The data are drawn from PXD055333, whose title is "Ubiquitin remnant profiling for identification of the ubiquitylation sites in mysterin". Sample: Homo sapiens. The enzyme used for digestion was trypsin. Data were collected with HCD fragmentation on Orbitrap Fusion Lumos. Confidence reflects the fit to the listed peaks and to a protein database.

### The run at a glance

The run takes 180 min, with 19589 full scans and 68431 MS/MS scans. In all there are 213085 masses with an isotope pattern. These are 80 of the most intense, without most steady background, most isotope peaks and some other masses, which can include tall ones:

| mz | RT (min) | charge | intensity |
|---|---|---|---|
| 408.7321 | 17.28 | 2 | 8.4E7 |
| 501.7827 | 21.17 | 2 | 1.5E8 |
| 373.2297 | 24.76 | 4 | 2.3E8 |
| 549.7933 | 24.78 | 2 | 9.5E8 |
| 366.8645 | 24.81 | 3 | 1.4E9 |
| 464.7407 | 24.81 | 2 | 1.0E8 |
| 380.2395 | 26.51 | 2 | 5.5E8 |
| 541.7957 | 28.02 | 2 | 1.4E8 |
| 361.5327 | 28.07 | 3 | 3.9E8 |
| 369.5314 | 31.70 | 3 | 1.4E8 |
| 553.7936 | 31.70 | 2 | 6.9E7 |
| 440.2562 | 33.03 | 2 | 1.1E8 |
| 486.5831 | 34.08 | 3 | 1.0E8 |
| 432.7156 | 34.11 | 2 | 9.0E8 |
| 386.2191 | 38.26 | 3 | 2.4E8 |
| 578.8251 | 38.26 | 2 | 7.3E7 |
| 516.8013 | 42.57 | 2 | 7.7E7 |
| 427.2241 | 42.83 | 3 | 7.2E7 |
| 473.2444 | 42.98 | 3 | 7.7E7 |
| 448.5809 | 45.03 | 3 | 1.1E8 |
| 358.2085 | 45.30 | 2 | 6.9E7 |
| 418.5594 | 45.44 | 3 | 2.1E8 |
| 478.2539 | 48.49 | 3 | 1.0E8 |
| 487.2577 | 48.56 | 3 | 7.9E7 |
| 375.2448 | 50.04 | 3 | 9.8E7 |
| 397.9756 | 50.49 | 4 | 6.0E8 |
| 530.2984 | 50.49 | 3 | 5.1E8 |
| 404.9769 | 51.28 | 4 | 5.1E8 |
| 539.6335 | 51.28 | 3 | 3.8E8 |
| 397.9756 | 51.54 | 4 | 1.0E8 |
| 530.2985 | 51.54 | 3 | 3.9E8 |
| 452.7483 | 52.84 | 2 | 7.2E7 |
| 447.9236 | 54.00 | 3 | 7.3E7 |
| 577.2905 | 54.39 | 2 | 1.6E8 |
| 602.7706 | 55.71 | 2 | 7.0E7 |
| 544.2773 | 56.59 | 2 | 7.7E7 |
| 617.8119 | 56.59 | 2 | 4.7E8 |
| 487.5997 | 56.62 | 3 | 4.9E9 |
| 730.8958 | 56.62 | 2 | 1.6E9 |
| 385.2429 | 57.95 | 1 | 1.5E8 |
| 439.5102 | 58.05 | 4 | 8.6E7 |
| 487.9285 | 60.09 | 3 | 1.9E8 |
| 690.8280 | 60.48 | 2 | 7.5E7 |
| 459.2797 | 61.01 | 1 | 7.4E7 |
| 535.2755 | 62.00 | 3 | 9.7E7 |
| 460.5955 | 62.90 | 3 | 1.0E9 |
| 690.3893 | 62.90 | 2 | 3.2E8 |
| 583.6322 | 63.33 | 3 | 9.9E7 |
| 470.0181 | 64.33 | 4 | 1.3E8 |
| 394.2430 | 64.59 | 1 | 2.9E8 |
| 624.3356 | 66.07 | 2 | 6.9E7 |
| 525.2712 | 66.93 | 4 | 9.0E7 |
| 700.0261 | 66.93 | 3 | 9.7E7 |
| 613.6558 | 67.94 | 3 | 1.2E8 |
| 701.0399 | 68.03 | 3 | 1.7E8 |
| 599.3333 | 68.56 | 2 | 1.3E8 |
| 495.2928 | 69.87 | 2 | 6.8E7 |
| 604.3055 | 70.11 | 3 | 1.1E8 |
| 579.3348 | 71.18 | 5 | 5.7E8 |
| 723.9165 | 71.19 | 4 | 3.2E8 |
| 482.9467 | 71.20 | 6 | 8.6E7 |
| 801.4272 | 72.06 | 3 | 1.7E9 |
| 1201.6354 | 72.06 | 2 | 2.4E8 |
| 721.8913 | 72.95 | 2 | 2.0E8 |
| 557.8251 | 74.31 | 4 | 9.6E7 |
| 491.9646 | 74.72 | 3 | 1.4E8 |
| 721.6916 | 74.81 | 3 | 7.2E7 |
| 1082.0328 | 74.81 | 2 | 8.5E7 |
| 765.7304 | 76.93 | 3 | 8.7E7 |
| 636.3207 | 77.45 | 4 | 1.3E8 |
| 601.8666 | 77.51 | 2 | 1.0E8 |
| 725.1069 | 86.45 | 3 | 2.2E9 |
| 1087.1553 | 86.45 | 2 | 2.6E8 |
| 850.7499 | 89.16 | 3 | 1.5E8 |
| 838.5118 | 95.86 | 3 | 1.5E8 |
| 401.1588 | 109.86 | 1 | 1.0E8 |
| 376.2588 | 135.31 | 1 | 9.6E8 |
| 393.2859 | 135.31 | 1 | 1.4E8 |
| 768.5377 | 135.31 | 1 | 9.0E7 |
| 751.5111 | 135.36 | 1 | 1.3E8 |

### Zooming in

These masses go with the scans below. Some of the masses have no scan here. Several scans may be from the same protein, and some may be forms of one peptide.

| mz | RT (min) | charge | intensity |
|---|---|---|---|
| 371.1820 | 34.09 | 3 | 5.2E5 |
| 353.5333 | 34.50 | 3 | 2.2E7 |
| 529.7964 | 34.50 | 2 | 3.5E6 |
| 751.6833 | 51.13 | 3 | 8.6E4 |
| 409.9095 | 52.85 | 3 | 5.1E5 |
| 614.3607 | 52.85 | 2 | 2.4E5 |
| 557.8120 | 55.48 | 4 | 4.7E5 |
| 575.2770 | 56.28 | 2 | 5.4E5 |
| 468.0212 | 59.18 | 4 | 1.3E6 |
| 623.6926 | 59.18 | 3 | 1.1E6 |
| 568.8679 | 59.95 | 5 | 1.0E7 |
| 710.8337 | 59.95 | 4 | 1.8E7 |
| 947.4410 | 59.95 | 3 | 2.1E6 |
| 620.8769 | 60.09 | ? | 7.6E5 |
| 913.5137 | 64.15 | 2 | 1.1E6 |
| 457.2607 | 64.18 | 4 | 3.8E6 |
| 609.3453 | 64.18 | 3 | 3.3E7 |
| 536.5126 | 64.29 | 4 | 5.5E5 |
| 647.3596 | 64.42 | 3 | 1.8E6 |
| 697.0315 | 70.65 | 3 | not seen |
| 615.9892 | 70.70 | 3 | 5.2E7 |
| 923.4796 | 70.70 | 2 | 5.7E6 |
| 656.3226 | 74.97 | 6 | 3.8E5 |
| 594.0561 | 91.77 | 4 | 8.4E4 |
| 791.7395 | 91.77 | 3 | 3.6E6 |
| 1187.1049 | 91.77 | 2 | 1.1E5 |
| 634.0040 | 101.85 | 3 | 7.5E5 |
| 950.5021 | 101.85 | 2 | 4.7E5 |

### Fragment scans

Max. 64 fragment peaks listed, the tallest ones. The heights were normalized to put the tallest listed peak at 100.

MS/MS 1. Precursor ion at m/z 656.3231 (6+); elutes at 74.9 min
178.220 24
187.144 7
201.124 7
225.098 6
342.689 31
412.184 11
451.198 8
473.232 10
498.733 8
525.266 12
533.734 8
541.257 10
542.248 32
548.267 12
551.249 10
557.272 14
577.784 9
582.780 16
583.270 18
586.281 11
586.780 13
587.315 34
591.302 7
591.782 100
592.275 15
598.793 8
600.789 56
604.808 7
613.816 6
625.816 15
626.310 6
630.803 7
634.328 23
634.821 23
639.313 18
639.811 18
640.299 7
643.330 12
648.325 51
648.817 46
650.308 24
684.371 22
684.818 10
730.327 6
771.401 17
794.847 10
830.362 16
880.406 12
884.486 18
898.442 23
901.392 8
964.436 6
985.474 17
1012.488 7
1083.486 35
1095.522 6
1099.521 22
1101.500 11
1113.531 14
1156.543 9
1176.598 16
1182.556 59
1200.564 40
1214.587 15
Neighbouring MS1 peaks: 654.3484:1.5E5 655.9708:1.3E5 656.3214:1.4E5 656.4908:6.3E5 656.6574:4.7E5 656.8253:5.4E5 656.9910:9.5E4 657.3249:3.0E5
Best hit: SHNASLHPTPEQC(+57.02)EAVSK(+114.04)FIGEC(+57.02)K(+114.04)ILSPPDISR (prob. 35%)
Labelled peaks: b2 (225.098) | y6++ (342.689) | b9++ (473.232) | b11++ (586.281) | b11++ isotope (586.780) | y5 (587.315) | b12++ (650.308) | y6 (684.371) | b13++ (730.327) | y7 (771.401) | b14++ (794.847) | b15++ (830.362) | y8 (884.486)

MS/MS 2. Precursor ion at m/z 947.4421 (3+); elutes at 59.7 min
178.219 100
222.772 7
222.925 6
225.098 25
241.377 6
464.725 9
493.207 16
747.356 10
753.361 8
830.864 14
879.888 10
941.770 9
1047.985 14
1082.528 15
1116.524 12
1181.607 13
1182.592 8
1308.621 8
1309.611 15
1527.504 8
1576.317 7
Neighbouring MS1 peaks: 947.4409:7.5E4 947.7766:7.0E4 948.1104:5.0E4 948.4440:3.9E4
Best hit: SHNASLHPTPEQC(+57.02)EAVSK(+114.04)FIGEC(+57.02)K (prob. 90%)
Labelled peaks: b2 (225.098) | b9-NH3++ (464.725) | y4 (493.207) | b7 (747.356) | y6 (753.361) | b16++ (879.888) | parent-NH3+++ (941.770) | y8 (1082.528) | y9 (1181.607) | y22++ (1308.621)

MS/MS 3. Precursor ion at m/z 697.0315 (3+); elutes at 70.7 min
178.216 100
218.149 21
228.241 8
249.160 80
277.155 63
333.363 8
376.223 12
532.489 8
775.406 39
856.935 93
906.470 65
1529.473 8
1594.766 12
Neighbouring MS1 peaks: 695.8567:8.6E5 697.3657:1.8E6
Best hit: YLVYGDEYK(+114.04)ALRDAVAK with an M+1 precursor (prob. 90%)
Labelled peaks: y2 (218.149) | a2 (249.160) | b2 (277.155) | b3 (376.223) | y13++ (775.406) | y14++ (856.935) | y15++ (906.470)

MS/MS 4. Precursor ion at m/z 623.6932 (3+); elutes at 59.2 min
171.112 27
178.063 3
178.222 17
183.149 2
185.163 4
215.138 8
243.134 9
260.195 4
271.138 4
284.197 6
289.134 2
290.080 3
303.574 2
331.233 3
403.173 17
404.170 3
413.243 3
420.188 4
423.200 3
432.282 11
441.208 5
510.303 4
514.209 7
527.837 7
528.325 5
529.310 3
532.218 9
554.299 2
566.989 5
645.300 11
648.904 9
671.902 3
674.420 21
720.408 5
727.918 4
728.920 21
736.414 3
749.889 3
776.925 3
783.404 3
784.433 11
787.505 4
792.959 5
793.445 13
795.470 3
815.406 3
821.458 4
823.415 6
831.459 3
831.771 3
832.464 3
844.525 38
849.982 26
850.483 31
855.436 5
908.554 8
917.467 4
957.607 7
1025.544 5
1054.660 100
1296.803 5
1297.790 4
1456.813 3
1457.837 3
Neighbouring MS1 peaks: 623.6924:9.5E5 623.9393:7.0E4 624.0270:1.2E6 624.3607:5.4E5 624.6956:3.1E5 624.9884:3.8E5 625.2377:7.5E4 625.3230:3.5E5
Best hit: AVLEC(+57.02)K(+114.04)PLGIK(+114.04)TALK (prob. 90%)
Labelled peaks: b2 (171.112) | int(LE-CO) (215.138) | int(LE) (243.134) | y2 (260.195) | b3 (284.197) | int(EC(+57.02)) (290.080) | y3 (331.233) | int(C(+57.02)K(+114.04)) (403.173) | b4 (413.243) | y4 (432.282) | int(K(+114.04)PLG) (510.303) | int(EC(+57.02)K(+114.04)-H2O) (514.209) | y9++ (527.837) | int(EC(+57.02)K(+114.04)) (532.218) | y13+++ (566.989) | int(LEC(+57.02)K(+114.04)) (645.300) | y10++ (648.904) | y5 (674.420) | y11-NH3++ (720.408) | y11++ (728.920) | y12-H2O++ (784.433) | y6 (787.505) | y12++ (793.445) | b6 (815.406) | y7 (844.525) | y13++ (849.982) | y13++ isotope (850.483) | y8 (957.607) | b8 (1025.544) | y9 (1054.660) | y10 (1296.803) | y11 (1456.813)

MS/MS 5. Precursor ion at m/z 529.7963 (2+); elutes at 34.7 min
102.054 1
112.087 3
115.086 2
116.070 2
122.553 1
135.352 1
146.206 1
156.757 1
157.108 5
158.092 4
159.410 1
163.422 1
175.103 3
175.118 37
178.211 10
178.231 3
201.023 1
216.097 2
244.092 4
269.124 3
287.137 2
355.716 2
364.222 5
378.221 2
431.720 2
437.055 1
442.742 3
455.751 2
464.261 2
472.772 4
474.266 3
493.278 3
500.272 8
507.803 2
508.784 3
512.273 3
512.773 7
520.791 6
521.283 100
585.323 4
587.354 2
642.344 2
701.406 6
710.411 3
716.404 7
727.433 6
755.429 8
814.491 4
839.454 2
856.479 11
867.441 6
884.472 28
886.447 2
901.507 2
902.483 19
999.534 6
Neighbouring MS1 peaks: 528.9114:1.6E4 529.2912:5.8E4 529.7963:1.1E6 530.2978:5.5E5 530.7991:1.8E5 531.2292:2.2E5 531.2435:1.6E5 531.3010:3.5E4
Best hit: RWK(+114.04)GLER (prob. 99%)
Labelled peaks: immonium E (102.054) | immonium R-NH3 (112.087) | y1-H2O (157.108) | y1-NH3 (158.092) | y1 (175.118) | y2-NH3 (287.137) | b5++ (378.221) | b6++ (442.742) | y4 (474.266) | parent-H2O++ (520.791) | parent-NH3++ (521.283) | b3 (585.323) | b4 (642.344) | y5 (716.404) | a5 (727.433) | b5 (755.429) | a6 (856.479) | b6-NH3 (867.441) | b6 (884.472) | y6 (902.483)

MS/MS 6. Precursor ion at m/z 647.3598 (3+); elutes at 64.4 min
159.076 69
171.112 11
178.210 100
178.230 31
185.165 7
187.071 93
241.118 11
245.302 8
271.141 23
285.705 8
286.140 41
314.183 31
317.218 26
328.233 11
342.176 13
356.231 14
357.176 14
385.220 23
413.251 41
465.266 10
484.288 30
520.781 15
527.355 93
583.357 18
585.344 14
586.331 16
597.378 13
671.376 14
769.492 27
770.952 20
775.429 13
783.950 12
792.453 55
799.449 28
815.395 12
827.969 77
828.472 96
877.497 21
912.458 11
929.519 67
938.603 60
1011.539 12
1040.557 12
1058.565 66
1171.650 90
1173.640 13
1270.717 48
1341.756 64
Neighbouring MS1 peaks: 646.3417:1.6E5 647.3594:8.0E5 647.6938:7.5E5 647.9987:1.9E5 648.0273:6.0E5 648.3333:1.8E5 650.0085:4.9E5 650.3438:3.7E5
Best hit: DAVAK(+114.04)AVLEC(+57.02)K(+114.04)PLGIK (prob. 90%)
Labelled peaks: a2 (159.076) | int(AV) (171.112) | b2 (187.071) | b3 (286.140) | int(AK(+114.04)) (314.183) | y3 (317.218) | b4 (357.176) | b7++ (385.220) | int(VAK(+114.04)) (413.251) | y7++ (465.266) | int(AVAK(+114.04)) (484.288) | y8-H2O++ (520.781) | y5 (527.355) | y9++ (586.331) | y11++ (671.376) | y6 (769.492) | y12++ (792.453) | y13++ (827.969) | y13++ isotope (828.472) | y14++ (877.497) | y7 (929.519) | b9 (1011.539) | y8-H2O (1040.557) | y8 (1058.565) | y9 (1171.650) | y10 (1270.717) | y11 (1341.756)

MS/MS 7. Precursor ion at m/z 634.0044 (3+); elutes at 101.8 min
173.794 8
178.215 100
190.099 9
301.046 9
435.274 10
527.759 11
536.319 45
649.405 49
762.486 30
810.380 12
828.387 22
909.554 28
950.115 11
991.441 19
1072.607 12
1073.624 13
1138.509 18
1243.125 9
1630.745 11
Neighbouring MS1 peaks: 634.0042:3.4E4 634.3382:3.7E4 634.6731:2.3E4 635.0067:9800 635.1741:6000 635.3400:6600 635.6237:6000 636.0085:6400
Best hit: TPQSQQSAYFLLTLFR (prob. 90%)
Labelled peaks: y3 (435.274) | y4 (536.319) | y5 (649.405) | y6 (762.486) | b8-H2O (810.380) | b8 (828.387) | y7 (909.554) | b9 (991.441) | y8 (1072.607) | b10 (1138.509)

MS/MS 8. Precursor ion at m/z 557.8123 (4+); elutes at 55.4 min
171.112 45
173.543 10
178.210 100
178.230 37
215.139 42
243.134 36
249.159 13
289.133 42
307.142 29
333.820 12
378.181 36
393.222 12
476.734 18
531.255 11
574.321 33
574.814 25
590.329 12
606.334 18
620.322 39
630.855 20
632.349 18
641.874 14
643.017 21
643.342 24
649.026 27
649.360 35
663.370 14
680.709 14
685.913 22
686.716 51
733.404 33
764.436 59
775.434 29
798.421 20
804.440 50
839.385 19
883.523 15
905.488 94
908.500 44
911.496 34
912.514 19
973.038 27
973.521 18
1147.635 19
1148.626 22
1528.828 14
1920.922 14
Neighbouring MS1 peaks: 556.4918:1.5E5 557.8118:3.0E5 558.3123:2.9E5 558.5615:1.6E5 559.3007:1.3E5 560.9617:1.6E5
Against scan 4, this peptide measures about 359.16 Da heavier. Recurring here: scan 4's b2. Shifted by that mass, divided by the ion's charge: that scan's y11++ to 908.500 (y14++ here), y12++ to 973.038 (y15++ here), y13+++ to 686.716 (y16+++ here).
Best hit: AVLEC(+57.02)KPLGIK(+114.04)TALK(+114.04)AC(+57.02)K (prob. 90%)
Labelled peaks: b2 (171.112) | int(LE-CO) (215.139) | int(LE) (243.134) | y2-H2O (289.133) | y2 (307.142) | y3 (378.181) | y8++ (574.321) | y4 (620.322) | y9++ (630.855) | y15+++ (649.026) | y15+++ isotope (649.360) | y16+++ (686.716) | y5 (733.404) | y12++ (764.436) | b7 (798.421) | y6 (804.440) | y7 (905.488) | y14++ (908.500) | b8 (911.496) | y15++ (973.038) | y8 (1147.635)

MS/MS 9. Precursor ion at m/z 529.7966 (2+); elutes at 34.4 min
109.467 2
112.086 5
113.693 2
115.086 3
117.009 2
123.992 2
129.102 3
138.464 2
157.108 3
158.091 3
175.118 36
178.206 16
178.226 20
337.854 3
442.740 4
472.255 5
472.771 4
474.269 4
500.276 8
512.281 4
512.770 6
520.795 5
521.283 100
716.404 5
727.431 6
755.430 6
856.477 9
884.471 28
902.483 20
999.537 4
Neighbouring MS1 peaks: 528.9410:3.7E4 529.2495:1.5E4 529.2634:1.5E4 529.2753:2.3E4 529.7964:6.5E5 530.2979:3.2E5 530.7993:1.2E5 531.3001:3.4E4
The same precursor as scan 5 and at about the same time. Recurring here: scan 5's b5, b6, b6++, y1, y4, y5 and y6.
Best hit: RWK(+114.04)GLER (prob. 99%)
Labelled peaks: immonium R-NH3 (112.086) | y1-H2O (157.108) | y1-NH3 (158.091) | y1 (175.118) | b6++ (442.740) | y4 (474.269) | parent-H2O++ (520.795) | parent-NH3++ (521.283) | y5 (716.404) | a5 (727.431) | b5 (755.430) | a6 (856.477) | b6 (884.471) | y6 (902.483)

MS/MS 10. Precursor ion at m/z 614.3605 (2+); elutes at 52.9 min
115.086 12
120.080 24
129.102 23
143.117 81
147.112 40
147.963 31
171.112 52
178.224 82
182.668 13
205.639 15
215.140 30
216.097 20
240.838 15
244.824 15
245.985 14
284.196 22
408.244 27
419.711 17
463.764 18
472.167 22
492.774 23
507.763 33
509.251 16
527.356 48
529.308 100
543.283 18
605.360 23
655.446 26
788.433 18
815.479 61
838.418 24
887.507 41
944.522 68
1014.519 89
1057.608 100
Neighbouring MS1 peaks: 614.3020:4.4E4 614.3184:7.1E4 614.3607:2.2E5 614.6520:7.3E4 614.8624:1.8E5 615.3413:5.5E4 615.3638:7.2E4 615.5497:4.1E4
Against scan 4, this peptide measures about 641.35 Da lighter. Recurring here: scan 4's b2 and b3. Shifted by that mass, divided by the ion's charge: that scan's y10 to 655.446 (y6 here), y11 to 815.479 (y7 here), y11++ to 408.244 (y7++ here), y13++ to 529.308 (y9++ here).
Best hit: AVLEC(+57.02)KPLGIK (prob. 99%)
Labelled peaks: y1-H2O (129.102) | a2 (143.117) | y1 (147.112) | b2 (171.112) | b3 (284.196) | y7++ (408.244) | y5 (527.356) | y9++ (529.308) | y6 (655.446) | y7 (815.479) | y8 (944.522) | y9 (1057.608)

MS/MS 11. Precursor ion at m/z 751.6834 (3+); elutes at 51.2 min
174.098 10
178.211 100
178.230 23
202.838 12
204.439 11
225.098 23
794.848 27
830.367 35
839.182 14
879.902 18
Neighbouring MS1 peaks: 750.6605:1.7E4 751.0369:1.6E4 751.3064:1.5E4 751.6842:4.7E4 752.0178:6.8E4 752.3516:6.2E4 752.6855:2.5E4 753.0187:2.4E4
Best hit: SHNASLHPTPEQC(+57.02)EAVSK(+114.04)F (prob. 60%)
Labelled peaks: b2 (225.098) | b14++ (794.848) | b15++ (830.367) | b16++ (879.902)

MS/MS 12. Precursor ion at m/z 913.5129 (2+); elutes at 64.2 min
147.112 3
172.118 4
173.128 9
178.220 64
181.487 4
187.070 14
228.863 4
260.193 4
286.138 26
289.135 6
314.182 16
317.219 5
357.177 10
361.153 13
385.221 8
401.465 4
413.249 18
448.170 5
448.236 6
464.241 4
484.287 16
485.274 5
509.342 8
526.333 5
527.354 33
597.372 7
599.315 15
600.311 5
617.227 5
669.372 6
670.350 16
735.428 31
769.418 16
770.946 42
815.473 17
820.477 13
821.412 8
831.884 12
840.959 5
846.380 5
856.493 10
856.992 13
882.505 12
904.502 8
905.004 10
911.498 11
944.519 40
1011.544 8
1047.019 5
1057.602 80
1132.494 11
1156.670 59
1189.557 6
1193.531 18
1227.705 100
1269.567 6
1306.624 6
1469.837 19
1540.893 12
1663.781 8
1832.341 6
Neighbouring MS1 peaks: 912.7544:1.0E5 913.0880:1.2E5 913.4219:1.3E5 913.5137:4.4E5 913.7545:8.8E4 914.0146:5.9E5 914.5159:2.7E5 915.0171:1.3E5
Relative to scan 6, the neutral mass is about 114.05 Da lighter. The peaks in common include scan 6's b2, b3, b4, b9, y3 and y5. Moved by the same mass: scan 6's y7 to 815.473, y8 to 944.519, y9 to 1057.602, y10 to 1156.670, y11 to 1227.705.
Best hit: DAVAK(+114.04)AVLEC(+57.02)KPLGIK (prob. 99%)
Labelled peaks: y1 (147.112) | b2 (187.070) | y2 (260.193) | b3 (286.138) | int(C(+57.02)K) (289.135) | int(AK(+114.04)) (314.182) | y3 (317.219) | b4 (357.177) | int(AK(+114.04)A) (385.221) | int(VAK(+114.04)) (413.249) | int(AVAK(+114.04)) (484.287) | int(K(+114.04)AVL) (526.333) | y5 (527.354) | b5 (599.315) | b6 (670.350) | y12++ (735.428) | b7 (769.418) | y13++ (770.946) | y7 (815.473) | y14++ (820.477) | b8 (882.505) | parent-H2O++ (904.502) | parent-NH3++ (905.004) | y8 (944.519) | b9 (1011.544) | y9 (1057.602) | y10 (1156.670) | y11 (1227.705) | y12 (1469.837) | y13 (1540.893)

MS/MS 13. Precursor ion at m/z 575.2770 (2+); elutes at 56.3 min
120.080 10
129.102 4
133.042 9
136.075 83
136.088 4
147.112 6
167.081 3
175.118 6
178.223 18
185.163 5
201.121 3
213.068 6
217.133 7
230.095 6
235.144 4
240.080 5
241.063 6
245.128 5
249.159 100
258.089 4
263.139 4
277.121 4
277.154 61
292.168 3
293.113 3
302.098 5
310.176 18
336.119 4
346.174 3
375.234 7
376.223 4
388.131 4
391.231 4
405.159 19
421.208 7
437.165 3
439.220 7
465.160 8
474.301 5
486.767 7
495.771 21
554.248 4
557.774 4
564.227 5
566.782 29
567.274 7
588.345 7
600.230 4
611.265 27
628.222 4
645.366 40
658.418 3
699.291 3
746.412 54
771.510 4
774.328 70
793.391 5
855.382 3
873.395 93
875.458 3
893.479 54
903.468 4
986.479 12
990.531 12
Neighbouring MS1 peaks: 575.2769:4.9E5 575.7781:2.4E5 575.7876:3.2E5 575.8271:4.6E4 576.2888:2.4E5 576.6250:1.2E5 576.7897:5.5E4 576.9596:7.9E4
Best hit: YLVYGDEYK (prob. 99%)
Labelled peaks: y1-H2O (129.102) | immonium Y (136.075) | y1 (147.112) | int(VY-CO) (235.144) | a2 (249.159) | int(VY) (263.139) | b2 (277.154) | int(EY) (293.113) | int(GDE) (302.098) | y2 (310.176) | int(YGD) (336.119) | b3 (376.223) | y3-H2O (421.208) | y3 (439.220) | int(YGDE) (465.160) | y4 (554.248) | y5 (611.265) | y6 (774.328) | y7-H2O (855.382) | y7 (873.395) | y8 (986.479)
Probable co-eluting peptide: C(+57.02)PFTGNVSIR, 2+, precursor 575.79. Ions: y1 (175.118) | b2 (258.089) | y3 (375.234) | b3 (405.159) | y4 (474.301) | y5 (588.345) | y6 (645.366) | y7 (746.412) | y8 (893.479) | y9 (990.531)

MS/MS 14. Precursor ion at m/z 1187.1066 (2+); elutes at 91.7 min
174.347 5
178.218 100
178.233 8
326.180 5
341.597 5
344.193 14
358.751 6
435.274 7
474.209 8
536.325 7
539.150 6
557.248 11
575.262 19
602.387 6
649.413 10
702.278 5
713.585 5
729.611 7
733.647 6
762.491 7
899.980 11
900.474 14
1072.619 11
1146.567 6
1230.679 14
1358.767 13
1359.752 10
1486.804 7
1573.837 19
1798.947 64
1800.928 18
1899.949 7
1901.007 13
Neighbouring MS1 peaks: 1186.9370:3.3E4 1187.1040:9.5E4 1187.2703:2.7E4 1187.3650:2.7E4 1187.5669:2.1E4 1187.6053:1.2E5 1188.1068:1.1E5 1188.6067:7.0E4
Relative to scan 7, this peptide measures about 473.21 Da heavier. Recurring here: that scan's y3, y4, y5, y6 and y8.
Best hit: AC(+57.02)K(+114.04)TPQSQQSAYFLLTLFR (prob. 99%)
Labelled peaks: int(K(+114.04)T) (344.193) | y3 (435.274) | b3 (474.209) | y4 (536.325) | b4-H2O (557.248) | b4 (575.262) | y5 (649.413) | y6 (762.491) | y15++ (899.980) | y15++ isotope (900.474) | y8 (1072.619) | y10 (1230.679) | y11 (1358.767) | y12 (1486.804) | y13 (1573.837) | y15 (1798.947)

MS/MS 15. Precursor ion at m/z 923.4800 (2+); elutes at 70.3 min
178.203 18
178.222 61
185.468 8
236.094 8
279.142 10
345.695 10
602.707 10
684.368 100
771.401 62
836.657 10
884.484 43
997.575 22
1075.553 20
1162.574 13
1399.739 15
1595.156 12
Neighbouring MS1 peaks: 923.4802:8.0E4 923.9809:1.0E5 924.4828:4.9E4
Best hit: FIGEC(+57.02)K(+114.04)ILSPPDISR (prob. 90%)
Labelled peaks: y6 (684.368) | y7 (771.401) | y8 (884.484) | y9 (997.575) | b8 (1075.553) | y11 (1399.739)

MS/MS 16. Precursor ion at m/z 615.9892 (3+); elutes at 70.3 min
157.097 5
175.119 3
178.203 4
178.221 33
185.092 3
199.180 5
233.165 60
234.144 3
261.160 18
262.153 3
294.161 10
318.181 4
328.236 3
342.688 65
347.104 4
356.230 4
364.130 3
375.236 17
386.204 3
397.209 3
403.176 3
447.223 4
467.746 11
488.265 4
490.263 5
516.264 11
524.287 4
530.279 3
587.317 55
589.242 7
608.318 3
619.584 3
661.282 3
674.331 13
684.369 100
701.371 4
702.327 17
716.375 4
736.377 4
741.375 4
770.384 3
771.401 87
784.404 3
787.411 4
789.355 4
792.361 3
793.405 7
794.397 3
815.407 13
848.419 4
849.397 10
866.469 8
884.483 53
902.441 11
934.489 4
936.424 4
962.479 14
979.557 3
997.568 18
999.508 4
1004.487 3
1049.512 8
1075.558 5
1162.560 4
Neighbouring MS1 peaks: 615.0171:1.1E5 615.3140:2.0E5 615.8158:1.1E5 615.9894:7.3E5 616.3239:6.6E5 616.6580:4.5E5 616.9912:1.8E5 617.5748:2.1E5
Same neutral mass as scan 15, in a different charge state and at about the same time. Recurring here: that scan's b8, y6, y7, y8 and y9.
Best hit: FIGEC(+57.02)K(+114.04)ILSPPDISR (prob. 99%)
Labelled peaks: int(SP-CO) (157.097) | y1 (175.119) | int(SP) (185.092) | a2 (233.165) | b2 (261.160) | y2 (262.153) | y5++ (294.161) | b3 (318.181) | int(K(+114.04)I-CO) (328.236) | y6++ (342.688) | int(GEC(+57.02)) (347.104) | int(K(+114.04)I) (356.230) | y3 (375.236) | y7++ (386.204) | int(C(+57.02)K(+114.04)) (403.176) | b4 (447.223) | y4 (490.263) | int(C(+57.02)K(+114.04)I) (516.264) | y5 (587.317) | b5-H2O (589.242) | y6 (684.369) | y7 (771.401) | b13-NH3++ (784.404) | y13++ (793.405) | b6 (849.397) | y8-H2O (866.469) | y8 (884.483) | a7 (934.489) | b7 (962.479) | y9-H2O (979.557) | y9 (997.568) | b8 (1075.558)

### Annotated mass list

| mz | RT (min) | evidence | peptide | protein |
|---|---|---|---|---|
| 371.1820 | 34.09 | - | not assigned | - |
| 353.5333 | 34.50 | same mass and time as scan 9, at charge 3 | RWK(+114.04)GLER | RNF213 |
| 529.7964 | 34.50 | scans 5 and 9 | RWK(+114.04)GLER | RNF213 |
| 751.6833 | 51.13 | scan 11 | SHNASLHPTPEQC(+57.02)EAVSK(+114.04)F (uncertain) | RNF213, if the peptide is right |
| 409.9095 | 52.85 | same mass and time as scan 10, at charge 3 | AVLEC(+57.02)KPLGIK | RNF213 |
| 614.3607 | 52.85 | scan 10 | AVLEC(+57.02)KPLGIK | RNF213 |
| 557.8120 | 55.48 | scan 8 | AVLEC(+57.02)KPLGIK(+114.04)TALK(+114.04)AC(+57.02)K | RNF213 |
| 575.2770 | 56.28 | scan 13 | YLVYGDEYK | RNF213 |
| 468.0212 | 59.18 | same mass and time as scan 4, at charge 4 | AVLEC(+57.02)K(+114.04)PLGIK(+114.04)TALK | RNF213 |
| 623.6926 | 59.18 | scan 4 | AVLEC(+57.02)K(+114.04)PLGIK(+114.04)TALK | RNF213 |
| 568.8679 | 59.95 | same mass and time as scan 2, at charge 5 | SHNASLHPTPEQC(+57.02)EAVSK(+114.04)FIGEC(+57.02)K | RNF213 |
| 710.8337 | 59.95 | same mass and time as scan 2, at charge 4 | SHNASLHPTPEQC(+57.02)EAVSK(+114.04)FIGEC(+57.02)K | RNF213 |
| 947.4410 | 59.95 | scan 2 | SHNASLHPTPEQC(+57.02)EAVSK(+114.04)FIGEC(+57.02)K | RNF213 |
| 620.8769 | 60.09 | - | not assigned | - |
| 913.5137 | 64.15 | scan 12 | DAVAK(+114.04)AVLEC(+57.02)KPLGIK | RNF213 |
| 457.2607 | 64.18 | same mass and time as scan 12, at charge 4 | DAVAK(+114.04)AVLEC(+57.02)KPLGIK | RNF213 |
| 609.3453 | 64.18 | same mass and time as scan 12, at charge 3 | DAVAK(+114.04)AVLEC(+57.02)KPLGIK | RNF213 |
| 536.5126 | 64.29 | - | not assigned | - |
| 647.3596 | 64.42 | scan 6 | DAVAK(+114.04)AVLEC(+57.02)K(+114.04)PLGIK | RNF213 |
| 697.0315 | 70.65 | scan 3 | YLVYGDEYK(+114.04)ALRDAVAK with an M+1 precursor | RNF213 |
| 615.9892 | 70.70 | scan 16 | FIGEC(+57.02)K(+114.04)ILSPPDISR | RNF213 |
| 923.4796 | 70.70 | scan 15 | FIGEC(+57.02)K(+114.04)ILSPPDISR | RNF213 |
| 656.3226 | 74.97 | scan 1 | SHNASLHPTPEQC(+57.02)EAVSK(+114.04)FIGEC(+57.02)K(+114.04)ILSPPDISR (only a guess) | RNF213, if the peptide is right |
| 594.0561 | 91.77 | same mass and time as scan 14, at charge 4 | AC(+57.02)K(+114.04)TPQSQQSAYFLLTLFR | RNF213 |
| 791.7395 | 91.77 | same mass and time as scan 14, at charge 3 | AC(+57.02)K(+114.04)TPQSQQSAYFLLTLFR | RNF213 |
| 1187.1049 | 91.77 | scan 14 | AC(+57.02)K(+114.04)TPQSQQSAYFLLTLFR | RNF213 |
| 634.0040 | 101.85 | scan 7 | TPQSQQSAYFLLTLFR | RNF213 |
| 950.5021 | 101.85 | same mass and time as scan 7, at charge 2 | TPQSQQSAYFLLTLFR | RNF213 |

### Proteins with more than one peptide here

- Scans 2, 3, 4, 5, 6, 7, 8, 9, 10, 12, 13, 14, 15 and 16: 11 peptides of E3 ubiquitin-protein ligase RNF213 (RNF213, Q63HN8). These scans cover residues 4327-4377, 4385-4417 and 4493-4499 of its 5207 residues. Scans 1 and 11 may belong here too.